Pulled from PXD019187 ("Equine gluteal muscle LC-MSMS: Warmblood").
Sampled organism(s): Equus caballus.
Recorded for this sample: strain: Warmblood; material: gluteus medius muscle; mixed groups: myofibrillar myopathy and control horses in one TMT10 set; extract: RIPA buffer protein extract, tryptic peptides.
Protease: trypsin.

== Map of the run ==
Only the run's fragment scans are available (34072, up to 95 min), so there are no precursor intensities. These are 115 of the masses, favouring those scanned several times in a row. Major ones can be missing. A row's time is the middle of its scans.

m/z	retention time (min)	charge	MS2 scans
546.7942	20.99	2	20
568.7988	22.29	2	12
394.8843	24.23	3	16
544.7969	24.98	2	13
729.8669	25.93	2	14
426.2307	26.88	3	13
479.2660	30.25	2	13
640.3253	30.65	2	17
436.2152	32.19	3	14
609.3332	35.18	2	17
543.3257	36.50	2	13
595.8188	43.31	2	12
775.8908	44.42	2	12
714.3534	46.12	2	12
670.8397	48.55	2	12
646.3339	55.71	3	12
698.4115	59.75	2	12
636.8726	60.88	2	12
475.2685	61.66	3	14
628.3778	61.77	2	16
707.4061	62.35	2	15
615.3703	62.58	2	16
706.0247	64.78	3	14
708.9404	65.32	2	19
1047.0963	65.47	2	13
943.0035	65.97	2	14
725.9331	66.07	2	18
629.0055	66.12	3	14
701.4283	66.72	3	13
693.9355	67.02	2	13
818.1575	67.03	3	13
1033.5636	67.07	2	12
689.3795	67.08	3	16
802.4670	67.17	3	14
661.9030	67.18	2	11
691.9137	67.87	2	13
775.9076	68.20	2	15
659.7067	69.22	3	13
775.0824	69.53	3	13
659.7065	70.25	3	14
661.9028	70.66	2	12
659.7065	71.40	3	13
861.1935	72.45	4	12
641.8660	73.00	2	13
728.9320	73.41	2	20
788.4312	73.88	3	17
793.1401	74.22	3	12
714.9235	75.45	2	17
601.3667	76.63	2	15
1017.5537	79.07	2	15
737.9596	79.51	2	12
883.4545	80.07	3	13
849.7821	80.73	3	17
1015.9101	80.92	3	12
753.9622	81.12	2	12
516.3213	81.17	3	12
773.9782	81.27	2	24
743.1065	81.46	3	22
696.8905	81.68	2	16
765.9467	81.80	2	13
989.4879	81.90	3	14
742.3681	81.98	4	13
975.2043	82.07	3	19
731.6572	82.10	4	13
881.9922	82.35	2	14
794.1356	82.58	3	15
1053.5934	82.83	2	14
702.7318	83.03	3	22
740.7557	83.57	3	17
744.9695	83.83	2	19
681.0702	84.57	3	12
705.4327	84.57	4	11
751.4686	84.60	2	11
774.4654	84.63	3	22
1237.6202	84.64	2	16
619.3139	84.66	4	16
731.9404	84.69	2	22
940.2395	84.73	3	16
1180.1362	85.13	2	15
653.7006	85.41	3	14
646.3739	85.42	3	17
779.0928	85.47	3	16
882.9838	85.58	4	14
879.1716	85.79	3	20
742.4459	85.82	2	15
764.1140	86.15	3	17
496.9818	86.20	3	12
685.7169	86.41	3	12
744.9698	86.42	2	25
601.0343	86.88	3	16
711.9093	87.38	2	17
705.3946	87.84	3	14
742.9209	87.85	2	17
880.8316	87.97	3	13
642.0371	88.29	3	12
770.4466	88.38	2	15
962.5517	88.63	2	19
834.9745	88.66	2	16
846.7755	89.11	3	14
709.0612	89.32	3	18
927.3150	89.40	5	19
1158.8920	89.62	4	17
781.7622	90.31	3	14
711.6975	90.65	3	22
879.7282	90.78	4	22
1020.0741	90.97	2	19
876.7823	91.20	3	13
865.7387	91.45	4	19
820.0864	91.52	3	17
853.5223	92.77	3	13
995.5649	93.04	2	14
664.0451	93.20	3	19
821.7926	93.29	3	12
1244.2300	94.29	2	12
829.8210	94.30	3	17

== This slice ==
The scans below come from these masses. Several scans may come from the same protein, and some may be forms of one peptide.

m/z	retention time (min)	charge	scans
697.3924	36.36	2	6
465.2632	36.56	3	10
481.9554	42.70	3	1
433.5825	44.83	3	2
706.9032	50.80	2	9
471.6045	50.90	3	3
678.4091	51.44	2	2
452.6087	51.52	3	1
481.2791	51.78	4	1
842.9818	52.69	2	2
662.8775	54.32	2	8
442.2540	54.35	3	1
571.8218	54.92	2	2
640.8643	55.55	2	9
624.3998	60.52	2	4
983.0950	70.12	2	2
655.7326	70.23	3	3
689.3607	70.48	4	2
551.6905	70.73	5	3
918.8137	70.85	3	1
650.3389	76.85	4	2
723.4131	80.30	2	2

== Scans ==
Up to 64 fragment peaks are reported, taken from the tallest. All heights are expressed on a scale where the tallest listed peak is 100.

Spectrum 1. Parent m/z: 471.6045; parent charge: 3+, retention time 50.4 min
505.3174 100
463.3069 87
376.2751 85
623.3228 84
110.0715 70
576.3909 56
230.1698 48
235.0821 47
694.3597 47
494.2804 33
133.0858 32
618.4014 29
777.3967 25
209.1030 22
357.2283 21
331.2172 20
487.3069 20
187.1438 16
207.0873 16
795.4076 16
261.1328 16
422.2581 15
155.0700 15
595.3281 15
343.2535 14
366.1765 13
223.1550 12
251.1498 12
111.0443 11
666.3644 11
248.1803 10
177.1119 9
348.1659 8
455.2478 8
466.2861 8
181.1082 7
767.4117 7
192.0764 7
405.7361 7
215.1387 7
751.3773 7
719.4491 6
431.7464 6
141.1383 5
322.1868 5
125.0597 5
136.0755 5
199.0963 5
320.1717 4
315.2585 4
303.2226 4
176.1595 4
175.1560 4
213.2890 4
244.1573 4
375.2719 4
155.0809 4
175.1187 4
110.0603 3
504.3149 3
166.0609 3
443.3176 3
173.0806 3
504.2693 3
Interpreted peaks: [(376.2751, "y1 +K[+229.1629]"), (505.3174, "y2 +E"), (618.4014, "y3 +L"), (719.4491, "y4 +T"), (331.2172, "b1 +[+229.1629]-T"), (494.2804, "b2 +Y"), (623.3228, "b3 +E"), (694.3597, "b4 +A"), (795.4076, "b5 +T"), (487.3069, "y2-H2O"), (244.1573, "y2-H2O++"), (777.3967, "b5-H2O"), (303.2226, "a1"), (466.2861, "a2"), (595.3281, "a3"), (666.3644, "a4"), (767.4117, "a5"), (187.1438, "int TL-CO"), (215.1387, "int TL"), (136.0755, "Imm-Y"), (230.1698, "whole tag")]
Peptide matches: {"[+229.1629]-TYEATLEK[+229.1629]": "very high, 99%"}
From: Albumin (ALB, P35747)

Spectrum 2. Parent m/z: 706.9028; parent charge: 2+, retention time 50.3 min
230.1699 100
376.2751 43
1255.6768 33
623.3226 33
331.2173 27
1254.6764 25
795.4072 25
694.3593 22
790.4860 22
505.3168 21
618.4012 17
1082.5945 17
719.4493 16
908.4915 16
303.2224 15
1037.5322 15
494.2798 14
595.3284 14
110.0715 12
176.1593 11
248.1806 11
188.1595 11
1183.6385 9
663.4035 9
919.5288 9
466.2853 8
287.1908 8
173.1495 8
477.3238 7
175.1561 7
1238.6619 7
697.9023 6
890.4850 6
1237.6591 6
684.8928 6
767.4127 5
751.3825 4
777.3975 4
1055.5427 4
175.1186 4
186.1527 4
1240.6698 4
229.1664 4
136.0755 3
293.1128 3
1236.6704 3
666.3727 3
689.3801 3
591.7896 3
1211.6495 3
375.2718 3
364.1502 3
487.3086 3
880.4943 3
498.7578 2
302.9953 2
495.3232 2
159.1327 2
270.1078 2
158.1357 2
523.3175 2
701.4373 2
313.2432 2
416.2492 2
Same neutral mass as scan 1, in a different charge state and at about the same time. The peaks in common include scan 1's b2, b3, b4, b5, y1, y2, y3 and y4.
Interpreted peaks: [(376.2751, "y1 +K[+229.1629]"), (505.3168, "y2 +E"), (618.4012, "y3 +L"), (719.4493, "y4 +T"), (790.4860, "y5 +A"), (919.5288, "y6 +E"), (1082.5945, "y7 +Y"), (331.2173, "b1 +[+229.1629]-T"), (494.2798, "b2 +Y"), (623.3226, "b3 +E"), (694.3593, "b4 +A"), (795.4072, "b5 +T"), (908.4915, "b6 +L"), (1037.5322, "b7 +E"), (487.3086, "y2-H2O"), (701.4373, "y4-H2O"), (777.3975, "b5-H2O"), (890.4850, "b6-H2O"), (303.2224, "a1"), (466.2853, "a2"), (595.3284, "a3"), (767.4127, "a5"), (880.4943, "a6"), (697.9023, "prec-H2O++"), (293.1128, "int YE"), (364.1502, "int YEA"), (136.0755, "Imm-Y"), (230.1699, "whole tag")]
Peptide matches: {"[+229.1629]-TYEATLEK[+229.1629]": "very high, 99%"}
From: Albumin (ALB, P35747)

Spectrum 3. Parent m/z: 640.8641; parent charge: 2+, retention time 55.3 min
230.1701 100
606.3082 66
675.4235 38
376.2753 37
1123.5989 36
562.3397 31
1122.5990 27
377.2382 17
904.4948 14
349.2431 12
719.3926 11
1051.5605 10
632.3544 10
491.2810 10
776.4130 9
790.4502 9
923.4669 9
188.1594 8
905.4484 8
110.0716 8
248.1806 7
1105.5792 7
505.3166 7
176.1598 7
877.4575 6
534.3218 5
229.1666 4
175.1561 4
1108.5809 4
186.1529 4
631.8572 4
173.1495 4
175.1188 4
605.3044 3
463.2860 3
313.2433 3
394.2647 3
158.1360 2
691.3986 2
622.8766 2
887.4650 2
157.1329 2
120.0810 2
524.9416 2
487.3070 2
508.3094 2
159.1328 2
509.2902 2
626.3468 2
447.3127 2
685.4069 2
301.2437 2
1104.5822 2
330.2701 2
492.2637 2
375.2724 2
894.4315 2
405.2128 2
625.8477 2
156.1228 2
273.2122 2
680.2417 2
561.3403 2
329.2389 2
Interpreted peaks: [(376.2753, "y1 +K[+229.1629]"), (505.3166, "y2 +E"), (562.3397, "y3 +G"), (675.4235, "y4 +L"), (790.4502, "y5 +D"), (904.4948, "y6 +N"), (377.2382, "b1 +[+229.1629]-F"), (491.2810, "b2 +N"), (606.3082, "b3 +D"), (719.3926, "b4 +L"), (776.4130, "b5 +G"), (905.4484, "b6 +E"), (487.3070, "y2-H2O"), (887.4650, "y6-NH3"), (349.2431, "a1"), (463.2860, "a2"), (691.3986, "a4"), (877.4575, "a6"), (631.8572, "prec-H2O++"), (632.3544, "prec-NH3++"), (120.0810, "Imm-F"), (230.1701, "whole tag")]
Peptide matches: {"[+229.1629]-FNDLGEK[+229.1629]": "very high, 99%"}
From: Albumin (ALB, P35747)

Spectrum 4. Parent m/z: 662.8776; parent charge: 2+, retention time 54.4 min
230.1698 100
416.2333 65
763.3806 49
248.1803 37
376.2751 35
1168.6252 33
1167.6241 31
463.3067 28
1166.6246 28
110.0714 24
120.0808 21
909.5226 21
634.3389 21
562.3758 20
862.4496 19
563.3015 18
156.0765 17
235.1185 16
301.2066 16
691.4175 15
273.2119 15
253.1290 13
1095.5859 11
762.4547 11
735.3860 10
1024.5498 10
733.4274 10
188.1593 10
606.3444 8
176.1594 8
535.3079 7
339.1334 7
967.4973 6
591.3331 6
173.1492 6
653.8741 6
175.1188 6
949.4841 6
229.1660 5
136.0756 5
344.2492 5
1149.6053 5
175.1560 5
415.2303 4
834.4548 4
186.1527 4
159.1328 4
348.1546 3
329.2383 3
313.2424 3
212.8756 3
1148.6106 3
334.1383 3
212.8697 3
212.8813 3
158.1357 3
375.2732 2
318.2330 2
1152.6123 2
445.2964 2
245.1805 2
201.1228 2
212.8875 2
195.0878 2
Interpreted peaks: [(376.2751, "y1 +K[+229.1629]"), (463.3067, "y2 +S"), (562.3758, "y3 +V"), (691.4175, "y4 +E"), (762.4547, "y5 +A"), (909.5226, "y6 +F"), (1024.5498, "y7 +D"), (301.2066, "b1 +[+229.1629]-A"), (416.2333, "b2 +D"), (563.3015, "b3 +F"), (634.3389, "b4 +A"), (763.3806, "b5 +E"), (862.4496, "b6 +V"), (949.4841, "b7 +S"), (445.2964, "y2-H2O"), (273.2119, "a1"), (535.3079, "a3"), (606.3444, "a4"), (735.3860, "a5"), (834.4548, "a6"), (653.8741, "prec-H2O++"), (334.1383, "int DFA"), (348.1546, "int FAE"), (120.0808, "Imm-F"), (230.1698, "whole tag")]
Peptide matches: {"[+229.1629]-ADFAEVSK[+229.1629]": "very high, 99%"}
From: Albumin (ALB, P35747)

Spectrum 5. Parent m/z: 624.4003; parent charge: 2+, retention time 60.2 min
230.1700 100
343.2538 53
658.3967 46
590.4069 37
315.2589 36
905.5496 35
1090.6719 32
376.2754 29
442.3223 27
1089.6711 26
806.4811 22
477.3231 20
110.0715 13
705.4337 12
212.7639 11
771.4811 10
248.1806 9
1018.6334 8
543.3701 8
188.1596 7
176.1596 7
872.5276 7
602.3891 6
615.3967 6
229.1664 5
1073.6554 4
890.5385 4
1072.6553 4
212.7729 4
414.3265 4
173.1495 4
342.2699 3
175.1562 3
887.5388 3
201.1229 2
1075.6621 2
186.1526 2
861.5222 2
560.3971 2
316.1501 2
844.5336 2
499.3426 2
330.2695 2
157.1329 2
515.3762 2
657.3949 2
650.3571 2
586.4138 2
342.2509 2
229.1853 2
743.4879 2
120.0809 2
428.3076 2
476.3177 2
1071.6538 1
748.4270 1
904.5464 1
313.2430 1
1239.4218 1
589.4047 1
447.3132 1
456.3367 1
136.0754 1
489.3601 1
Interpreted peaks: [(376.2754, "y1 +K[+229.1629]"), (477.3231, "y2 +T"), (590.4069, "y3 +L"), (705.4337, "y4 +D"), (806.4811, "y5 +T"), (905.5496, "y6 +V"), (343.2538, "b1 +[+229.1629]-I"), (442.3223, "b2 +V"), (543.3701, "b3 +T"), (658.3967, "b4 +D"), (771.4811, "b5 +L"), (872.5276, "b6 +T"), (887.5388, "y6-H2O"), (315.2589, "a1"), (414.3265, "a2"), (515.3762, "a3"), (743.4879, "a5"), (844.5336, "a6"), (615.3967, "prec-H2O++"), (201.1229, "int VT"), (316.1501, "int VTD"), (230.1700, "whole tag")]
Peptide matches: {"[+229.1629]-IVTDLTK[+229.1629]": "moderate, 80%", "[+229.1629]-LVTDLTK[+229.1629]": "very low, 20%"}
The I/L forms fit the peaks equally well.
From: Albumin (ALB, P35747)

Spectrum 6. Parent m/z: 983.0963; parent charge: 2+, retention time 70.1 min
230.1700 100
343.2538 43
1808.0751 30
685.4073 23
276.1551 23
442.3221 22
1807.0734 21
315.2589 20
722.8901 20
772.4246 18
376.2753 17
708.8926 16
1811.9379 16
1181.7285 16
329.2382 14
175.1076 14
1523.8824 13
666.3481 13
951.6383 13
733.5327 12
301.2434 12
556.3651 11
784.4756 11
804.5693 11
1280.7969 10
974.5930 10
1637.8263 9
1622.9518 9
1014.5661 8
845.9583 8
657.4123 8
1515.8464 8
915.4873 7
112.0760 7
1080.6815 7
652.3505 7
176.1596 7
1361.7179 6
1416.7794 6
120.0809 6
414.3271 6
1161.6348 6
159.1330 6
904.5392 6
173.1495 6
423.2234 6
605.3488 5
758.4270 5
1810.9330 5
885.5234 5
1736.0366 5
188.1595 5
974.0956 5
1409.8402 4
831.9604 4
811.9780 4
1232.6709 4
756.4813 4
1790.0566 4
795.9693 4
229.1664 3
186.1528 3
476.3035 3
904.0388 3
Interpreted peaks: [(376.2753, "y1 +K[+229.1629]"), (733.5327, "y2 +K[+229.1629]"), (804.5693, "y3 +A"), (951.6383, "y4 +F"), (1080.6815, "y5 +E"), (1181.7285, "y6 +T"), (1280.7969, "y7 +V"), (1409.8402, "y8 +E"), (1523.8824, "y9 +N"), (1622.9518, "y10 +V"), (811.9780, "y10++"), (343.2538, "b1 +[+229.1629]-L"), (442.3221, "b2 +V"), (556.3651, "b3 +N"), (685.4073, "b4 +E"), (784.4756, "b5 +V"), (885.5234, "b6 +T"), (1014.5661, "b7 +E"), (1161.6348, "b8 +F"), (1232.6709, "b9 +A"), (315.2589, "a1"), (414.3271, "a2"), (657.4123, "a4"), (756.4813, "a5"), (974.0956, "prec-H2O++"), (974.5930, "prec-NH3++"), (120.0809, "Imm-F"), (230.1700, "whole tag")]
Peptide matches: {"[+229.1629]-LVNEVTEFAK[+229.1629]K[+229.1629]": "very high, 99%"}
From: Albumin (ALB, P35747)

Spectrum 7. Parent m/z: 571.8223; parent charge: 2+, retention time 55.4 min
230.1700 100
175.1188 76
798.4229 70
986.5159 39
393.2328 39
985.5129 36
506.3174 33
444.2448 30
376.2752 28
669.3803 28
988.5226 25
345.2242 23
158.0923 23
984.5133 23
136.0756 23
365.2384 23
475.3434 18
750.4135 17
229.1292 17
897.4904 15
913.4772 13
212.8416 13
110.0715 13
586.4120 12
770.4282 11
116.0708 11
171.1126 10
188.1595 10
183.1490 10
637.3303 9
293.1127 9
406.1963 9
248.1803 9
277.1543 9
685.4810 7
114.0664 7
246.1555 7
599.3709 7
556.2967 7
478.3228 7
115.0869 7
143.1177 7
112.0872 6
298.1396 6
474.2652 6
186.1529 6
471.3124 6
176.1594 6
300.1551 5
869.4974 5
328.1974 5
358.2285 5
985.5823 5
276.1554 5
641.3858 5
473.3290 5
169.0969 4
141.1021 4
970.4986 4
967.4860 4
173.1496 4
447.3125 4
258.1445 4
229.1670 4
Interpreted peaks: [(175.1188, "y1 +R"), (246.1555, "y2 +A"), (345.2242, "y3 +V"), (474.2652, "y4 +E"), (637.3303, "y5 +Y"), (750.4135, "y6 +L"), (393.2328, "b1 +[+229.1629]-Y"), (506.3174, "b2 +L"), (669.3803, "b3 +Y"), (798.4229, "b4 +E"), (897.4904, "b5 +V"), (158.0923, "y1-NH3"), (229.1292, "y2-NH3"), (328.1974, "y3-NH3"), (365.2384, "a1"), (478.3228, "a2"), (641.3858, "a3"), (770.4282, "a4"), (869.4974, "a5"), (143.1177, "int VA-CO"), (171.1126, "int VA"), (277.1543, "int LY"), (293.1127, "int YE"), (300.1551, "int EVA"), (406.1963, "int LYE"), (112.0872, "Imm-R-NH3"), (136.0756, "Imm-Y"), (230.1700, "whole tag")]
Peptide matches: {"[+229.1629]-YLYEVAR": "very high, 99%"}
From: Albumin (ALB, P35747)

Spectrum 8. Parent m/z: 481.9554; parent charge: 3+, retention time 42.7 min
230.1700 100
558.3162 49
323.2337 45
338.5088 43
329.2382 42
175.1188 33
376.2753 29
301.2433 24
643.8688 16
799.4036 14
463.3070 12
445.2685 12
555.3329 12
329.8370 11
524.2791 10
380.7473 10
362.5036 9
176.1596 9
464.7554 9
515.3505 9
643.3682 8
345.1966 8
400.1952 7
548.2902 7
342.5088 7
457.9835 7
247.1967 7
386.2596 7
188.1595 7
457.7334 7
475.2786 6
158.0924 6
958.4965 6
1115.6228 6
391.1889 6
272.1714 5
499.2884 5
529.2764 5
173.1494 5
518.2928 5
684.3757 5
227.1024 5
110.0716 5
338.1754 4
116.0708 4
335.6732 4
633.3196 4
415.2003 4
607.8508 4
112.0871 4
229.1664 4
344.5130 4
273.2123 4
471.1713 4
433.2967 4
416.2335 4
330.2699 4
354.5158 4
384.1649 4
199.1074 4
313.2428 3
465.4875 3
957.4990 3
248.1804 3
Interpreted peaks: [(175.1188, "y1 +R"), (323.2337, "y3++ +LK[+229.1629]"), (380.7473, "y4++ +D"), (445.2685, "y5++ +E"), (1115.6228, "y7 +PE"), (558.3162, "y7++"), (329.2382, "b1 +[+229.1629]-V"), (555.3329, "b3 +PE"), (684.3757, "b4 +E"), (799.4036, "b5 +D"), (158.0924, "y1-NH3"), (515.3505, "y2-NH3"), (301.2433, "a1"), (471.1713, "int PEED"), (112.0871, "Imm-R-NH3"), (230.1700, "whole tag")]
Peptide matches: {"[+229.1629]-VPEEDLK[+229.1629]R": "very high, 99%"}
From: T-complex protein 1 subunit eta (CCT7, F6XSN2)

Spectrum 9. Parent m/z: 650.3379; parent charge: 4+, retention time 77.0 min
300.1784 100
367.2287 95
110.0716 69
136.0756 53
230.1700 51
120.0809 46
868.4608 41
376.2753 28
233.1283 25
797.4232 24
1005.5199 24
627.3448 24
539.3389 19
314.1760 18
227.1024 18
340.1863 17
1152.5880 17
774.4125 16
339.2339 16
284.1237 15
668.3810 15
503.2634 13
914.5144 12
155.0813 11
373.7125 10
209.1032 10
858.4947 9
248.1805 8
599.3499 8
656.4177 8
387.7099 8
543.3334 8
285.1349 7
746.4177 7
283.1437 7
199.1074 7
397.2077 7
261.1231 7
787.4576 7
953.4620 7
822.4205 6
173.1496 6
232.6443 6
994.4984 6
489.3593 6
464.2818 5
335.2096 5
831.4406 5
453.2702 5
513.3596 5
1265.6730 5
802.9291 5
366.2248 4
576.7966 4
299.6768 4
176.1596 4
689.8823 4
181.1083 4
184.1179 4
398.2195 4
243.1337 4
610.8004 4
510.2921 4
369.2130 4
Interpreted peaks: [(376.2753, "y1 +K[+229.1629]"), (539.3389, "y2 +Y"), (668.3810, "y3 +E"), (797.4232, "y4 +E"), (868.4608, "y5 +A"), (1005.5199, "y6 +H"), (503.2634, "y6++"), (1152.5880, "y7 +F"), (576.7966, "y7++"), (1265.6730, "y8 +L"), (689.8823, "y9++ +L"), (802.9291, "y11++ +PE"), (831.4406, "y12++ +G"), (367.2287, "b1 +[+229.1629]-H"), (184.1179, "b1++"), (464.2818, "b2 +P"), (232.6443, "b2++"), (627.3448, "b3 +Y"), (314.1760, "b3++"), (774.4125, "b4 +F"), (387.7099, "b4++"), (994.4984, "b6 +YG"), (610.8004, "b8++ +PE"), (339.2339, "a1"), (599.3499, "a3"), (746.4177, "a4"), (155.0813, "int GP"), (181.1083, "int HA-CO"), (199.1074, "int PE-CO"), (209.1032, "int HA"), (227.1024, "int PE"), (233.1283, "int PY-CO"), (243.1337, "int EL"), (261.1231, "int PY"), (284.1237, "int GPE"), (285.1349, "int FH"), (340.1863, "int PEL"), (397.2077, "int GPEL"), (398.2195, "int LFH"), (453.2702, "int PELL"), (110.0716, "Imm-H"), (120.0809, "Imm-F"), (136.0756, "Imm-Y"), (230.1700, "whole tag")]
Peptide matches: {"[+229.1629]-HPYFYGPELLFHAEEYK[+229.1629]": "very high, 99%"}
From: Albumin (ALB, P35747)

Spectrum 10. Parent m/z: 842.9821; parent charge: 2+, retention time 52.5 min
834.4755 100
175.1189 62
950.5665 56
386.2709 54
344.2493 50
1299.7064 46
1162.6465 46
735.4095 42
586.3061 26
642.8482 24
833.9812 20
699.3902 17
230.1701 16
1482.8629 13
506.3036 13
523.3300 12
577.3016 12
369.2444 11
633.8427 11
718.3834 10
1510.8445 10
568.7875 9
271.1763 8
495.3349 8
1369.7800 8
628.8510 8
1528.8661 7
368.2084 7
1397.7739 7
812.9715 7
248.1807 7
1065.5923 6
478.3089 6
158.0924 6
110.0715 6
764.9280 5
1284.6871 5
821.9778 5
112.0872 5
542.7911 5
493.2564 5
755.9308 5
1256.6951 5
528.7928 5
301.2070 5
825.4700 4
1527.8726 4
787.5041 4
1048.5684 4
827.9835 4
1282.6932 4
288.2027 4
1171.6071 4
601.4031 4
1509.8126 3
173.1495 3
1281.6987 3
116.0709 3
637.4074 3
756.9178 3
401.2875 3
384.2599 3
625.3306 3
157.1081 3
Interpreted peaks: [(175.1189, "y1 +R"), (288.2027, "y2 +L"), (401.2875, "y3 +L"), (601.4031, "y5 +SL"), (787.5041, "y7 +SV"), (950.5665, "y8 +Y"), (1065.5923, "y9 +D"), (1162.6465, "y10 +P"), (1299.7064, "y11 +H"), (386.2709, "b1 +[+229.1629]-R"), (523.3300, "b2 +H"), (735.4095, "b4 +PD"), (493.2564, "b6++ +YS"), (542.7911, "b7++ +V"), (1171.6071, "b8 +S"), (586.3061, "b8++"), (1284.6871, "b9 +L"), (642.8482, "b9++"), (1397.7739, "b10 +L"), (699.3902, "b10++"), (1510.8445, "b11 +L"), (755.9308, "b11++"), (157.1081, "y1-H2O"), (158.0924, "y1-NH3"), (271.1763, "y2-NH3"), (384.2599, "y3-NH3"), (1048.5684, "y9-NH3"), (1281.6987, "y11-H2O"), (506.3036, "b2-NH3"), (718.3834, "b4-NH3"), (577.3016, "b8-H2O++"), (633.8427, "b9-H2O++"), (495.3349, "a2"), (1256.6951, "a9"), (1369.7800, "a10"), (1482.8629, "a11"), (833.9812, "prec-H2O++"), (834.4755, "prec-NH3++"), (110.0715, "Imm-H"), (112.0872, "Imm-R-NH3"), (230.1701, "whole tag"), (1282.6932, "y11-H2O M+1")]
Peptide matches: {"[+229.1629]-RHPDYSVSLLLR": "very high, 99%"}
From: Albumin (ALB, P35747)

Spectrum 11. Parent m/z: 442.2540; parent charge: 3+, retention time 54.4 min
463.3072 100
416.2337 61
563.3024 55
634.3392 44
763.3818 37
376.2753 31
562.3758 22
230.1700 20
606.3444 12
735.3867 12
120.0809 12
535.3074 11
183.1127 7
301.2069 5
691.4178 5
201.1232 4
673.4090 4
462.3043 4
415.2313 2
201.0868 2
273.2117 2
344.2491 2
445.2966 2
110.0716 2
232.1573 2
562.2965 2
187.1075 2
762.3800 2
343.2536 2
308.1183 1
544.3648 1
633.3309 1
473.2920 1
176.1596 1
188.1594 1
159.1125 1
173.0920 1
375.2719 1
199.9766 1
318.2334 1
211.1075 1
The same neutral mass as scan 4, at another charge and at about the same time. Shared peaks include that scan's b2, b3, b4, b5, y1, y2, y3 and y4.
Interpreted peaks: [(376.2753, "y1 +K[+229.1629]"), (463.3072, "y2 +S"), (232.1573, "y2++"), (562.3758, "y3 +V"), (691.4178, "y4 +E"), (301.2069, "b1 +[+229.1629]-A"), (416.2337, "b2 +D"), (563.3024, "b3 +F"), (634.3392, "b4 +A"), (763.3818, "b5 +E"), (445.2966, "y2-H2O"), (544.3648, "y3-H2O"), (673.4090, "y4-H2O"), (273.2117, "a1"), (535.3074, "a3"), (606.3444, "a4"), (735.3867, "a5"), (159.1125, "int VS-CO"), (173.0920, "int AE-CO"), (187.1075, "int VS"), (201.0868, "int AE"), (120.0809, "Imm-F"), (230.1700, "whole tag")]
Peptide matches: {"[+229.1629]-ADFAEVSK[+229.1629]": "very high, 99%"}
From: Albumin (ALB, P35747)

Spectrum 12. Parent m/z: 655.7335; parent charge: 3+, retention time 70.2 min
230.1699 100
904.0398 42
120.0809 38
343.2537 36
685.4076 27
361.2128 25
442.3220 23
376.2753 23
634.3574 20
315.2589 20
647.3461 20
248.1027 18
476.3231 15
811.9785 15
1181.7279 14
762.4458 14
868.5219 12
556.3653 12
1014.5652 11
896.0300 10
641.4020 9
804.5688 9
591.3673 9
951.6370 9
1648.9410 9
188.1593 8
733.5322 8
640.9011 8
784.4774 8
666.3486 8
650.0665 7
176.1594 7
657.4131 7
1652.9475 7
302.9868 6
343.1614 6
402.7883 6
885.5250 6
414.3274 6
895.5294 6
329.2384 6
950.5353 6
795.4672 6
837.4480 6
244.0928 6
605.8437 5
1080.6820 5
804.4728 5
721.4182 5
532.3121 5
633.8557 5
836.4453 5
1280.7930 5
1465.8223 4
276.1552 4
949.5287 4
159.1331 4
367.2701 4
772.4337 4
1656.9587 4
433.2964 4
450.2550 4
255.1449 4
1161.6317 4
Same neutral mass as scan 6, in a different charge state and at about the same time. The peaks in common include that scan's y1, y2, y3, y4, y5, y6, y7 and y10++.
Interpreted peaks: [(376.2753, "y1 +K[+229.1629]"), (733.5322, "y2 +K[+229.1629]"), (367.2701, "y2++"), (804.5688, "y3 +A"), (402.7883, "y3++"), (951.6370, "y4 +F"), (476.3231, "y4++"), (1080.6820, "y5 +E"), (1181.7279, "y6 +T"), (591.3673, "y6++"), (1280.7930, "y7 +V"), (640.9011, "y7++"), (762.4458, "y9++ +NE"), (811.9785, "y10++ +V"), (343.2537, "b1 +[+229.1629]-L"), (442.3220, "b2 +V"), (556.3653, "b3 +N"), (685.4076, "b4 +E"), (784.4774, "b5 +V"), (885.5250, "b6 +T"), (1014.5652, "b7 +E"), (1161.6317, "b8 +F"), (795.4672, "b10++ +AK[+229.1629]"), (315.2589, "a1"), (414.3274, "a2"), (657.4131, "a4"), (650.0665, "prec-NH3+++"), (244.0928, "int NE"), (343.1614, "int VNE"), (120.0809, "Imm-F"), (230.1699, "whole tag"), (641.4020, "y7++ M+1")]
Peptide matches: {"[+229.1629]-LVNEVTEFAK[+229.1629]K[+229.1629]": "very high, 99%"}
From: Albumin (ALB, P35747)

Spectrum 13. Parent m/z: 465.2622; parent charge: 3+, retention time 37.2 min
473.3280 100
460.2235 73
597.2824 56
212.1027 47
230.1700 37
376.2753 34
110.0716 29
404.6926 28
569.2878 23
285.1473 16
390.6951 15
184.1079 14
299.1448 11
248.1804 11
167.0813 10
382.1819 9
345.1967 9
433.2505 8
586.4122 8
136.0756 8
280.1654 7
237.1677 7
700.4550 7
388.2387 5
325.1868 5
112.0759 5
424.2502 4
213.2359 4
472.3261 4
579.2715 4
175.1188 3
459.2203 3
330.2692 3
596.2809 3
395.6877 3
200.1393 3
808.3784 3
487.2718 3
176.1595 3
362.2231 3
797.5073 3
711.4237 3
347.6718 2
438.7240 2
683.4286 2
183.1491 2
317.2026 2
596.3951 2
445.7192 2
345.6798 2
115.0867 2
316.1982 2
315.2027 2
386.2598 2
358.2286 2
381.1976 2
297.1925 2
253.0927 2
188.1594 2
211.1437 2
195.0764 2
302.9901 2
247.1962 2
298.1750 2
Interpreted peaks: [(376.2753, "y1 +K[+229.1629]"), (473.3280, "y2 +P"), (237.1677, "y2++"), (586.4122, "y3 +L"), (700.4550, "y4 +N"), (797.5073, "y5 +P"), (345.1967, "b1 +[+229.1629]-D"), (460.2235, "b2 +D"), (597.2824, "b3 +H"), (299.1448, "b3++"), (347.6718, "b4++ +P"), (808.3784, "b5 +N"), (404.6926, "b5++"), (683.4286, "y4-NH3"), (579.2715, "b3-H2O"), (395.6877, "b5-H2O++"), (317.2026, "a1"), (569.2878, "a3"), (183.1491, "int LP-CO"), (184.1079, "int PN-CO"), (211.1437, "int LP"), (212.1027, "int PN"), (253.0927, "int DH"), (325.1868, "int PNL"), (110.0716, "Imm-H"), (230.1700, "whole tag")]
Peptide matches: {"[+229.1629]-DDHPNLPK[+229.1629]": "very high, 99%"}
From: Albumin (ALB, P35747)

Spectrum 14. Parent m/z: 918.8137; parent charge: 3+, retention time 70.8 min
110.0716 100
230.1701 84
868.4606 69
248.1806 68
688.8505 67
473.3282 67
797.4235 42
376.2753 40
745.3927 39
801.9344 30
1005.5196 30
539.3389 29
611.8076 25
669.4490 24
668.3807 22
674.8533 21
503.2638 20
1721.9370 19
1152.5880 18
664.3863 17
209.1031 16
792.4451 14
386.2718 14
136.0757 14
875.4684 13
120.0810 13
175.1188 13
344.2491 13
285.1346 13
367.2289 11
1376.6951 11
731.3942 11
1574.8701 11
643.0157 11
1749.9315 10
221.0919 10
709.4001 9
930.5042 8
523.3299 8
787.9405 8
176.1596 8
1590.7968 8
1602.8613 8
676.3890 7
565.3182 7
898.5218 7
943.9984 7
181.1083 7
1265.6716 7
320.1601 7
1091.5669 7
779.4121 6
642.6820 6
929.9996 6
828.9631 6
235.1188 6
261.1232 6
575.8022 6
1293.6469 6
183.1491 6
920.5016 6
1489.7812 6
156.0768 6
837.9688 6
Compared with scan 9, this peptide measures about 156.10 Da heavier. Shared peaks include scan 9's y2, y3, y4, y5, y6, y6++, y7 and y8. Moved by the same mass, divided by the ion's charge: scan 9's b1 to 523.3299 (b2 here), b8++ to 688.8505 (b9++ here).
Interpreted peaks: [(376.2753, "y1 +K[+229.1629]"), (539.3389, "y2 +Y"), (668.3807, "y3 +E"), (797.4235, "y4 +E"), (868.4606, "y5 +A"), (1005.5196, "y6 +H"), (503.2638, "y6++"), (1152.5880, "y7 +F"), (1265.6716, "y8 +L"), (386.2718, "b1 +[+229.1629]-R"), (523.3299, "b2 +H"), (575.8022, "b7++"), (1376.6951, "b9 +PE"), (688.8505, "b9++"), (1489.7812, "b10 +L"), (745.3927, "b10++"), (1602.8613, "b11 +L"), (801.9344, "b11++"), (1749.9315, "b12 +F"), (875.4684, "b12++"), (943.9984, "b13++ +H"), (779.4121, "y4-H2O"), (1574.8701, "a11"), (1721.9370, "a12"), (181.1083, "int HA-CO"), (209.1031, "int HA"), (221.0919, "int YG"), (235.1188, "int HP"), (261.1232, "int PY"), (285.1346, "int FH"), (110.0716, "Imm-H"), (120.0810, "Imm-F"), (136.0757, "Imm-Y"), (230.1701, "whole tag")]
Peptide matches: {"[+229.1629]-RHPYFYGPELLFHAEEYK[+229.1629]": "very high, 99%"}
From: Albumin (ALB, P35747)

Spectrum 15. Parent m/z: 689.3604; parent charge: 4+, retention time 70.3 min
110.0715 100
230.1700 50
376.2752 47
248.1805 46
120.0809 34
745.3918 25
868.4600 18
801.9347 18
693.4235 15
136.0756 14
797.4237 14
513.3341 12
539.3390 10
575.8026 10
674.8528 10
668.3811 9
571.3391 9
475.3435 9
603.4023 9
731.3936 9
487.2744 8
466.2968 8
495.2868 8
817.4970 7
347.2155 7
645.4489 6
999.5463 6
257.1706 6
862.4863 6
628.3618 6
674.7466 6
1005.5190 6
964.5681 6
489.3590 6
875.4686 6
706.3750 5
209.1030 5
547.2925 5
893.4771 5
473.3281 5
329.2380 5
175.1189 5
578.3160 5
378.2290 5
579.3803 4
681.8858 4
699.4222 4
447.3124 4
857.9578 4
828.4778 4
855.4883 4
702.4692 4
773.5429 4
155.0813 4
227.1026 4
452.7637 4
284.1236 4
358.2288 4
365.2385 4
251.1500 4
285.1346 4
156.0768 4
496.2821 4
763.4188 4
Same neutral mass as scan 14, in a different charge state. Recurring here: that scan's b11++, b12++, y1, y2, y3, y4, y5 and y6.
Interpreted peaks: [(376.2752, "y1 +K[+229.1629]"), (539.3390, "y2 +Y"), (668.3811, "y3 +E"), (797.4237, "y4 +E"), (868.4600, "y5 +A"), (1005.5190, "y6 +H"), (547.2925, "b6++"), (575.8026, "b7++ +G"), (745.3918, "b10++ +PEL"), (801.9347, "b11++ +L"), (875.4686, "b12++ +F"), (155.0813, "int GP"), (209.1030, "int HA"), (227.1026, "int PE"), (284.1236, "int GPE"), (285.1346, "int FH"), (110.0715, "Imm-H"), (120.0809, "Imm-F"), (136.0756, "Imm-Y"), (230.1700, "whole tag")]
Peptide matches: {"[+229.1629]-RHPYFYGPELLFHAEEYK[+229.1629]": "very high, 99%"}
From: Albumin (ALB, P35747)
Apparently also in the isolation window: [+229.1629]-VHINPNSLFDVQVK[+229.1629] (3+), giving b2 466.2968, y2 475.3435, b3 579.3803, y3 603.4023, b4 693.4235, y4 702.4692, y5 817.4970, y6 964.5681

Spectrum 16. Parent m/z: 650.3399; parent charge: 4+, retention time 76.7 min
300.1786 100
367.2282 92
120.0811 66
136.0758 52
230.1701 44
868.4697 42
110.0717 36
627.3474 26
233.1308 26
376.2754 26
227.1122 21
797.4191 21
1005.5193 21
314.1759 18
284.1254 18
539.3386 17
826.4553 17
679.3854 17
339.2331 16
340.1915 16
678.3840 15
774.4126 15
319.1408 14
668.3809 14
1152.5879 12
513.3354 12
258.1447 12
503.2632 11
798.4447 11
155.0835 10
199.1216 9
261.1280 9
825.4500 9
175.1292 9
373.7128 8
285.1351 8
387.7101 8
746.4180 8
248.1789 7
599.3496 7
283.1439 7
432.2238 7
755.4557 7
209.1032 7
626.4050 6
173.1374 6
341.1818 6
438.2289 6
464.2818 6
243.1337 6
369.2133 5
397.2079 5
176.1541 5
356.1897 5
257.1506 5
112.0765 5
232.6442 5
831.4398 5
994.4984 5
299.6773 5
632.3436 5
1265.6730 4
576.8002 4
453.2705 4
The same precursor as scan 9 and at about the same time. Shared peaks include that scan's y3, y4, y6, y6++, y7, y7++, y8 and y12++.
Interpreted peaks: [(376.2754, "y1 +K[+229.1629]"), (539.3386, "y2 +Y"), (668.3809, "y3 +E"), (797.4191, "y4 +E"), (1005.5193, "y6 +HA"), (503.2632, "y6++"), (1152.5879, "y7 +F"), (576.8002, "y7++"), (1265.6730, "y8 +L"), (831.4398, "y12++"), (367.2282, "b1 +[+229.1629]-H"), (464.2818, "b2 +P"), (232.6442, "b2++"), (627.3474, "b3 +Y"), (314.1759, "b3++"), (774.4126, "b4 +F"), (387.7101, "b4++"), (994.4984, "b6 +YG"), (339.2331, "a1"), (599.3496, "a3"), (746.4180, "a4"), (209.1032, "int HA"), (243.1337, "int EL"), (284.1254, "int GPE"), (285.1351, "int FH"), (397.2079, "int GPEL"), (453.2705, "int PELL"), (110.0717, "Imm-H"), (120.0811, "Imm-F"), (136.0758, "Imm-Y"), (230.1701, "whole tag")]
Peptide matches: {"[+229.1629]-HPYFYGPELLFHAEEYK[+229.1629]": "very high, 99%"}
From: Albumin (ALB, P35747)

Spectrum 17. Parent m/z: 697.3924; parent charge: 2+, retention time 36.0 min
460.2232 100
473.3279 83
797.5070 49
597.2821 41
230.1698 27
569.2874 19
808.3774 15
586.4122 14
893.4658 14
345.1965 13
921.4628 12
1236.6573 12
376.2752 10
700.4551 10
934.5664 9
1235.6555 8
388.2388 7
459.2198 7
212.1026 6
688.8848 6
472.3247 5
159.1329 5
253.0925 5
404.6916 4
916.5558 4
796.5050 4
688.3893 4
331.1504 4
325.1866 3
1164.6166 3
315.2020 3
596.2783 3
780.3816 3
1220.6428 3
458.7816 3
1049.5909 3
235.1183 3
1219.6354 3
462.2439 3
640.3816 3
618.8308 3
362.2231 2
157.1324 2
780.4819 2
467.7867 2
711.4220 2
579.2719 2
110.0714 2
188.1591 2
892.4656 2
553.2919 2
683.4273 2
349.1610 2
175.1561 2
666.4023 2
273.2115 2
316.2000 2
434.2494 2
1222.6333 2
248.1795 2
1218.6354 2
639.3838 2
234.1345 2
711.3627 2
The same neutral mass as scan 13, at another charge. Shared peaks include scan 13's b3, b5, b5++, y1, y2, y3, y4 and y5.
Interpreted peaks: [(376.2752, "y1 +K[+229.1629]"), (473.3279, "y2 +P"), (586.4122, "y3 +L"), (700.4551, "y4 +N"), (797.5070, "y5 +P"), (934.5664, "y6 +H"), (467.7867, "y6++"), (1049.5909, "y7 +D"), (345.1965, "b1 +[+229.1629]-D"), (460.2232, "b2 +D"), (597.2821, "b3 +H"), (808.3774, "b5 +PN"), (404.6916, "b5++"), (921.4628, "b6 +L"), (683.4273, "y4-NH3"), (780.4819, "y5-NH3"), (579.2719, "b3-H2O"), (569.2874, "a3"), (780.3816, "a5"), (893.4658, "a6"), (688.3893, "prec-H2O++"), (688.8848, "prec-NH3++"), (212.1026, "int PN"), (235.1183, "int HP"), (253.0925, "int DH"), (325.1866, "int PNL"), (349.1610, "int HPN"), (462.2439, "int HPNL"), (110.0714, "Imm-H"), (230.1698, "whole tag")]
Peptide matches: {"[+229.1629]-DDHPNLPK[+229.1629]": "very high, 99%"}
From: Albumin (ALB, P35747)

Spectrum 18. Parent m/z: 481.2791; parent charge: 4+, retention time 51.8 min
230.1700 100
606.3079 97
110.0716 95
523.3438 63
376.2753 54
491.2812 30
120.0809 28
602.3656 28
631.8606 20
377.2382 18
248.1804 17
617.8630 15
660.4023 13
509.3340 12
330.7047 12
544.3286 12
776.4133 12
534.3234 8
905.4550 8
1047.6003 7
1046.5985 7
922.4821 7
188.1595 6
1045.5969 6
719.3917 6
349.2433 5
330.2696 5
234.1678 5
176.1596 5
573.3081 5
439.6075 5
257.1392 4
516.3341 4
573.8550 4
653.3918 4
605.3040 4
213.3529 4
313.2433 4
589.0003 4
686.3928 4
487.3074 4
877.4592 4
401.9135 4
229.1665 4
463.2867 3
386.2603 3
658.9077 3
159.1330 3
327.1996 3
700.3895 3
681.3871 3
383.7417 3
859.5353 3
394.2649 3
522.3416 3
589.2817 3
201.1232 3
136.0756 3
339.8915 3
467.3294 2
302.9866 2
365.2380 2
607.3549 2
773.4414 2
Against scan 3, this peptide measures about 641.37 Da heavier. Shared peaks include scan 3's b1, b2, b3, b4, b5, b6 and y1.
Interpreted peaks: [(376.2753, "y1 +K[+229.1629]"), (523.3438, "y2 +F"), (660.4023, "y3 +H"), (330.7047, "y3++"), (509.3340, "y4++ +K[+229.1629]"), (339.8915, "y4+++"), (573.8550, "y5++ +E"), (602.3656, "y6++ +G"), (401.9135, "y6+++"), (658.9077, "y7++ +L"), (439.6075, "y7+++"), (773.4414, "y9++ +ND"), (377.2382, "b1 +[+229.1629]-F"), (491.2812, "b2 +N"), (606.3079, "b3 +D"), (719.3917, "b4 +L"), (776.4133, "b5 +G"), (905.4550, "b6 +E"), (631.8606, "b7++ +K[+229.1629]"), (700.3895, "b8++ +H"), (589.2817, "b3-NH3"), (349.2433, "a1"), (463.2867, "a2"), (877.4592, "a6"), (487.3074, "int EK[+229.1629]"), (544.3286, "int GEK[+229.1629]"), (681.3871, "int GEK[+229.1629]H"), (110.0716, "Imm-H"), (120.0809, "Imm-F"), (230.1700, "whole tag")]
Peptide matches: {"[+229.1629]-FNDLGEK[+229.1629]HFK[+229.1629]": "very high, 99%"}
From: Albumin (ALB, P35747)

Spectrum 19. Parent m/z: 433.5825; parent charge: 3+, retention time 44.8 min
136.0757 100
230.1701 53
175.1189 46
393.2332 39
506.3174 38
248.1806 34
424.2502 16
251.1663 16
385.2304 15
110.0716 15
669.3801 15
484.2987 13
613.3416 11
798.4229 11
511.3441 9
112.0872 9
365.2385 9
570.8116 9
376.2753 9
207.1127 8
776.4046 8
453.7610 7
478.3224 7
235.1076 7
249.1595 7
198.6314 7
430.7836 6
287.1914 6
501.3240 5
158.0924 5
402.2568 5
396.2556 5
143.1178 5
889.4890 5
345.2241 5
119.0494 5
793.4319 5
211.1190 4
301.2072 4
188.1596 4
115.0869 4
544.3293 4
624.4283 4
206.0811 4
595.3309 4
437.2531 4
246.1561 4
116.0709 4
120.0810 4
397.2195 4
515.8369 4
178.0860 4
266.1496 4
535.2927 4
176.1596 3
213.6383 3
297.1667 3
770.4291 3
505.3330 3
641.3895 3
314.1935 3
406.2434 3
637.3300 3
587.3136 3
Compared with scan 7, this peptide measures about 156.10 Da heavier. Recurring here: that scan's b1, b2, b3, b4 and y1. Moved by the same mass: scan 7's y2 to 402.2568 (y3 here), y3 to 501.3240 (y4 here), y5 to 793.4319 (y6 here).
Interpreted peaks: [(175.1189, "y1 +R"), (402.2568, "y3 +AR"), (501.3240, "y4 +V"), (251.1663, "y4++"), (793.4319, "y6 +YE"), (397.2195, "y6++"), (453.7610, "y7++ +L"), (393.2332, "b1 +[+229.1629]-Y"), (506.3174, "b2 +L"), (669.3801, "b3 +Y"), (798.4229, "b4 +E"), (158.0924, "y1-NH3"), (314.1935, "y2-NH3"), (385.2304, "y3-NH3"), (484.2987, "y4-NH3"), (613.3416, "y5-NH3"), (776.4046, "y6-NH3"), (889.4890, "y7-NH3"), (365.2385, "a1"), (478.3224, "a2"), (641.3895, "a3"), (770.4291, "a4"), (112.0872, "Imm-R-NH3"), (136.0757, "Imm-Y"), (230.1701, "whole tag")]
Peptide matches: {"[+229.1629]-YLYEVARR": "very high, 99%"}
From: Albumin (ALB, P35747)

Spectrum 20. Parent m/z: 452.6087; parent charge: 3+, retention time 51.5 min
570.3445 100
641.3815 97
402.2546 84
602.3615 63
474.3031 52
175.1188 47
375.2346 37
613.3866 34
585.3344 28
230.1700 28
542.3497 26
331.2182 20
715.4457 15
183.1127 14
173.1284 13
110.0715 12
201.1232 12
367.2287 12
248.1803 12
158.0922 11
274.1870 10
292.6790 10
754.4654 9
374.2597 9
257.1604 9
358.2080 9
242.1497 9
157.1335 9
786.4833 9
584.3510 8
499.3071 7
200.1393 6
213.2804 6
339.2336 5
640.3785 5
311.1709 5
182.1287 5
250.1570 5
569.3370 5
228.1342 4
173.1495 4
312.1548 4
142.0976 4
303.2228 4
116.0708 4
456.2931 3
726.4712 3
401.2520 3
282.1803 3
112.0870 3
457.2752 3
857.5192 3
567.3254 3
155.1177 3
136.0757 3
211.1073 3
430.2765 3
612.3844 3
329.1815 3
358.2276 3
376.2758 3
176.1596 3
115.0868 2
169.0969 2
Interpreted peaks: [(175.1188, "y1 +R"), (274.1870, "y2 +V"), (375.2346, "y3 +T"), (474.3031, "y4 +V"), (602.3615, "y5 +Q"), (715.4457, "y6 +L"), (358.2276, "y6++"), (786.4833, "y7 +A"), (857.5192, "y8 +A"), (331.2182, "b1 +[+229.1629]-T"), (402.2546, "b2 +A"), (499.3071, "b3 +P"), (570.3445, "b4 +A"), (641.3815, "b5 +A"), (754.4654, "b6 +L"), (158.0922, "y1-NH3"), (257.1604, "y2-NH3"), (358.2080, "y3-NH3"), (456.2931, "y4-H2O"), (457.2752, "y4-NH3"), (584.3510, "y5-H2O"), (585.3344, "y5-NH3"), (292.6790, "y5-H2O++"), (303.2228, "a1"), (374.2597, "a2"), (542.3497, "a4"), (613.3866, "a5"), (726.4712, "a6"), (169.0969, "int AP"), (173.1284, "int VT-CO"), (183.1127, "int VT-H2O"), (200.1393, "int QV-CO"), (201.1232, "int VT"), (228.1342, "int QV"), (242.1497, "int LQ"), (311.1709, "int APAA"), (329.1815, "int QVT"), (112.0870, "Imm-R-NH3"), (230.1700, "whole tag")]
Peptide matches: {"[+229.1629]-TAPAALQVTVR": "very high, 99%"}
From: Pyruvate dehydrogenase E1 component subunit beta (PDHB, F7A900)

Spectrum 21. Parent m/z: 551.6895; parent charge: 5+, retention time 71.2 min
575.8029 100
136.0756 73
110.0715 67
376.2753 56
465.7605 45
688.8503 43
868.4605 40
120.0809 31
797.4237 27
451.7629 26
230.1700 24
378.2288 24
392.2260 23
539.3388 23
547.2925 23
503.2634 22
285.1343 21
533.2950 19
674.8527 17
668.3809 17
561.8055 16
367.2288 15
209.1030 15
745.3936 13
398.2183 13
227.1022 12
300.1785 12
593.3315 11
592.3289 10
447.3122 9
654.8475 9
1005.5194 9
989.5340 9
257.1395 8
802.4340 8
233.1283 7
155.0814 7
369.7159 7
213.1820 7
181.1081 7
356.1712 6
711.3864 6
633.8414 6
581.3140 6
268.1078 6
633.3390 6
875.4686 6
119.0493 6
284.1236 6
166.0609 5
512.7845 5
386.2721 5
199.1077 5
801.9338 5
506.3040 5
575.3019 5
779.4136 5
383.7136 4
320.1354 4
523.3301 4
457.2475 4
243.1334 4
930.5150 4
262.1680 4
The same neutral mass as scan 15, in a different charge state. Shared peaks include scan 15's b11++, b12++, y1, y2, y3, y4, y5 and y6.
Interpreted peaks: [(376.2753, "y1 +K[+229.1629]"), (539.3388, "y2 +Y"), (668.3809, "y3 +E"), (797.4237, "y4 +E"), (868.4605, "y5 +A"), (1005.5194, "y6 +H"), (503.2634, "y6++"), (633.3390, "y8++ +LF"), (386.2721, "b1 +[+229.1629]-R"), (523.3301, "b2 +H"), (262.1680, "b2++"), (392.2260, "b4++ +PY"), (930.5150, "b5 +F"), (465.7605, "b5++"), (547.2925, "b6++ +Y"), (575.8029, "b7++ +G"), (688.8503, "b9++ +PE"), (745.3936, "b10++ +L"), (801.9338, "b11++ +L"), (875.4686, "b12++ +F"), (779.4136, "y4-H2O"), (506.3040, "b2-NH3"), (383.7136, "b4-NH3++"), (457.2475, "b5-NH3++"), (155.0814, "int GP"), (181.1081, "int HA-CO"), (199.1077, "int PE-CO"), (209.1030, "int HA"), (227.1022, "int PE"), (243.1334, "int EL"), (257.1395, "int FH-CO"), (284.1236, "int GPE"), (285.1343, "int FH"), (356.1712, "int FHA"), (398.2183, "int LFH"), (110.0715, "Imm-H"), (120.0809, "Imm-F"), (136.0756, "Imm-Y"), (230.1700, "whole tag"), (633.8414, "y8++ M+1"), (802.4340, "b11++ M+1")]
Peptide matches: {"[+229.1629]-RHPYFYGPELLFHAEEYK[+229.1629]": "very high, 99%"}
From: Albumin (ALB, P35747)

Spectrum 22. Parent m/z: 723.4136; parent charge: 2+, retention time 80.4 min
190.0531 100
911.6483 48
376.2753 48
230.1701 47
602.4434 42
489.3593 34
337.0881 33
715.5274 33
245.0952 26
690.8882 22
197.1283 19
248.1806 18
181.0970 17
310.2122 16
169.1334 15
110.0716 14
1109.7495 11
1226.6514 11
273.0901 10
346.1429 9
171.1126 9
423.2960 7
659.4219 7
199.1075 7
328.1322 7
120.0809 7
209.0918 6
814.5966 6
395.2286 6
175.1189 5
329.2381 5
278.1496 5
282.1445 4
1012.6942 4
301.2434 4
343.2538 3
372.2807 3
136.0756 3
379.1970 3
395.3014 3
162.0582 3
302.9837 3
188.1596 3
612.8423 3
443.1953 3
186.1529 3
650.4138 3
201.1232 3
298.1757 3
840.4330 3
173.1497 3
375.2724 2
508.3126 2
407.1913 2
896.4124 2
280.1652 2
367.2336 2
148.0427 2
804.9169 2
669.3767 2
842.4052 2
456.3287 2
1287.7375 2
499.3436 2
Interpreted peaks: [(376.2753, "y1 +K[+229.1629]"), (489.3593, "y2 +L"), (602.4434, "y3 +L"), (715.5274, "y4 +I"), (814.5966, "y5 +V"), (911.6483, "y6 +P"), (456.3287, "y6++"), (1012.6942, "y7 +T"), (1109.7495, "y8 +P"), (190.0531, "b1 +[+42.0106]-M[+15.9949]"), (337.0881, "b2 +M[+15.9949]"), (273.0901, "b2-CH4SO"), (162.0582, "a1"), (169.1334, "int PV-CO"), (171.1126, "int PT-CO"), (181.0970, "int PT-H2O"), (197.1283, "int PV"), (199.1075, "int PT"), (245.0952, "int M[+15.9949]P"), (280.1652, "int TPV-H2O"), (298.1757, "int TPV"), (310.2122, "int PVI"), (328.1322, "int M[+15.9949]PT-H2O"), (346.1429, "int M[+15.9949]PT"), (395.2286, "int PTPV"), (423.2960, "int PVIL"), (443.1953, "int M[+15.9949]PTP"), (508.3126, "int PTPVI"), (230.1701, "whole tag")]
Peptide matches: {"[+42.0106]-M[+15.9949]M[+15.9949]PTPVILLK[+229.1629]": "very high, 99%"}
From: T-complex protein 1 subunit eta (CCT7, F6XSN2)

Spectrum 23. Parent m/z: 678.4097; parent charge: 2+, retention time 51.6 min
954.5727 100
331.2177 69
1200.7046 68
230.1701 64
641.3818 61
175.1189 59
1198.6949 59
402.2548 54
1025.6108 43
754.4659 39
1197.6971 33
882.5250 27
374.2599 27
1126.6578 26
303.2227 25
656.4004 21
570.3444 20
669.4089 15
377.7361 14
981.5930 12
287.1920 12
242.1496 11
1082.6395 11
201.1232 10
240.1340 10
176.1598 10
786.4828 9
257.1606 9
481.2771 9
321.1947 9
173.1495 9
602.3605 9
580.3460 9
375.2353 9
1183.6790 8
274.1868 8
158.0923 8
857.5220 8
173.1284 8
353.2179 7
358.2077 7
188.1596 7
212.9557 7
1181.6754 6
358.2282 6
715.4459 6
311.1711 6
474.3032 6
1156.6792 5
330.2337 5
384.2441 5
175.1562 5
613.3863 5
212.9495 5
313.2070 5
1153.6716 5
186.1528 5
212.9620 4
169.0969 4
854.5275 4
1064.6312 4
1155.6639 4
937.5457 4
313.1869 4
Same neutral mass as scan 20, in a different charge state and at about the same time. Recurring here: that scan's y2, y3, y4, y5, y6, y6++, y7 and y8.
Interpreted peaks: [(175.1189, "y1 +R"), (274.1868, "y2 +V"), (375.2353, "y3 +T"), (474.3032, "y4 +V"), (602.3605, "y5 +Q"), (715.4459, "y6 +L"), (358.2282, "y6++"), (786.4828, "y7 +A"), (857.5220, "y8 +A"), (954.5727, "y9 +P"), (1025.6108, "y10 +A"), (331.2177, "b1 +[+229.1629]-T"), (402.2548, "b2 +A"), (570.3444, "b4 +PA"), (641.3818, "b5 +A"), (754.4659, "b6 +L"), (882.5250, "b7 +Q"), (981.5930, "b8 +V"), (1082.6395, "b9 +T"), (158.0923, "y1-NH3"), (257.1606, "y2-NH3"), (358.2077, "y3-NH3"), (937.5457, "y9-NH3"), (384.2441, "b2-H2O"), (1064.6312, "b9-H2O"), (303.2227, "a1"), (374.2599, "a2"), (613.3863, "a5"), (854.5275, "a7"), (669.4089, "prec-H2O++"), (169.0969, "int AP"), (173.1284, "int VT-CO"), (201.1232, "int VT"), (240.1340, "int APA"), (242.1496, "int LQ"), (311.1711, "int APAA"), (313.1869, "int ALQ"), (353.2179, "int PAAL"), (481.2771, "int PAALQ"), (580.3460, "int PAALQV"), (230.1701, "whole tag")]
Peptide matches: {"[+229.1629]-TAPAALQVTVR": "very high, 99%"}
From: Pyruvate dehydrogenase E1 component subunit beta (PDHB, F7A900)

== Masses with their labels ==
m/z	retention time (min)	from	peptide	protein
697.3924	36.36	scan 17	[+229.1629]-DDHPNLPK[+229.1629]	ALB
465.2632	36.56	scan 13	[+229.1629]-DDHPNLPK[+229.1629]	ALB
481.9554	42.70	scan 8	[+229.1629]-VPEEDLK[+229.1629]R	CCT7
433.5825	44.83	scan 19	[+229.1629]-YLYEVARR	ALB
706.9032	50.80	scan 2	[+229.1629]-TYEATLEK[+229.1629]	ALB
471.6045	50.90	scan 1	[+229.1629]-TYEATLEK[+229.1629]	ALB
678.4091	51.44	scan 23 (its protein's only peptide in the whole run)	[+229.1629]-TAPAALQVTVR	PDHB (rests on one peptide)
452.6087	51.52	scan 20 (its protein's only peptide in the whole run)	[+229.1629]-TAPAALQVTVR	PDHB (rests on one peptide)
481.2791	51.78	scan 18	[+229.1629]-FNDLGEK[+229.1629]HFK[+229.1629]	ALB
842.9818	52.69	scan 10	[+229.1629]-RHPDYSVSLLLR	ALB
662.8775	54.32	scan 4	[+229.1629]-ADFAEVSK[+229.1629]	ALB
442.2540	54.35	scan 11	[+229.1629]-ADFAEVSK[+229.1629]	ALB
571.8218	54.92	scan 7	[+229.1629]-YLYEVAR	ALB
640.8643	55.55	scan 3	[+229.1629]-FNDLGEK[+229.1629]	ALB
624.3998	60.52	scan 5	[+229.1629]-IVTDLTK[+229.1629] (I or L uncertain)	ALB
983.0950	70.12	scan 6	[+229.1629]-LVNEVTEFAK[+229.1629]K[+229.1629]	ALB
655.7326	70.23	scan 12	[+229.1629]-LVNEVTEFAK[+229.1629]K[+229.1629]	ALB
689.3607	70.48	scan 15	[+229.1629]-RHPYFYGPELLFHAEEYK[+229.1629]	ALB
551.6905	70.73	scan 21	[+229.1629]-RHPYFYGPELLFHAEEYK[+229.1629]	ALB
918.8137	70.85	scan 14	[+229.1629]-RHPYFYGPELLFHAEEYK[+229.1629]	ALB
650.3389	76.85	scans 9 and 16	[+229.1629]-HPYFYGPELLFHAEEYK[+229.1629]	ALB
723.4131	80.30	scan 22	[+42.0106]-M[+15.9949]M[+15.9949]PTPVILLK[+229.1629]	CCT7

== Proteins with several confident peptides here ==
- Scans 1, 2, 3, 4, 5, 6, 7, 9, 10, 11, 12, 13, 14, 15, 16, 17, 18, 19 and 21: 12 peptides of Albumin (ALB, P35747). These scans cover residues 35-44, 66-76, 131-138, 161-185, 249-263, 360-371 and 375-382 of its 607 residues.
- Scans 8 and 22: 2 peptides of T-complex protein 1 subunit eta (CCT7, F6XSN2). These scans cover residues 1-10 and 314-321 of its 559 residues.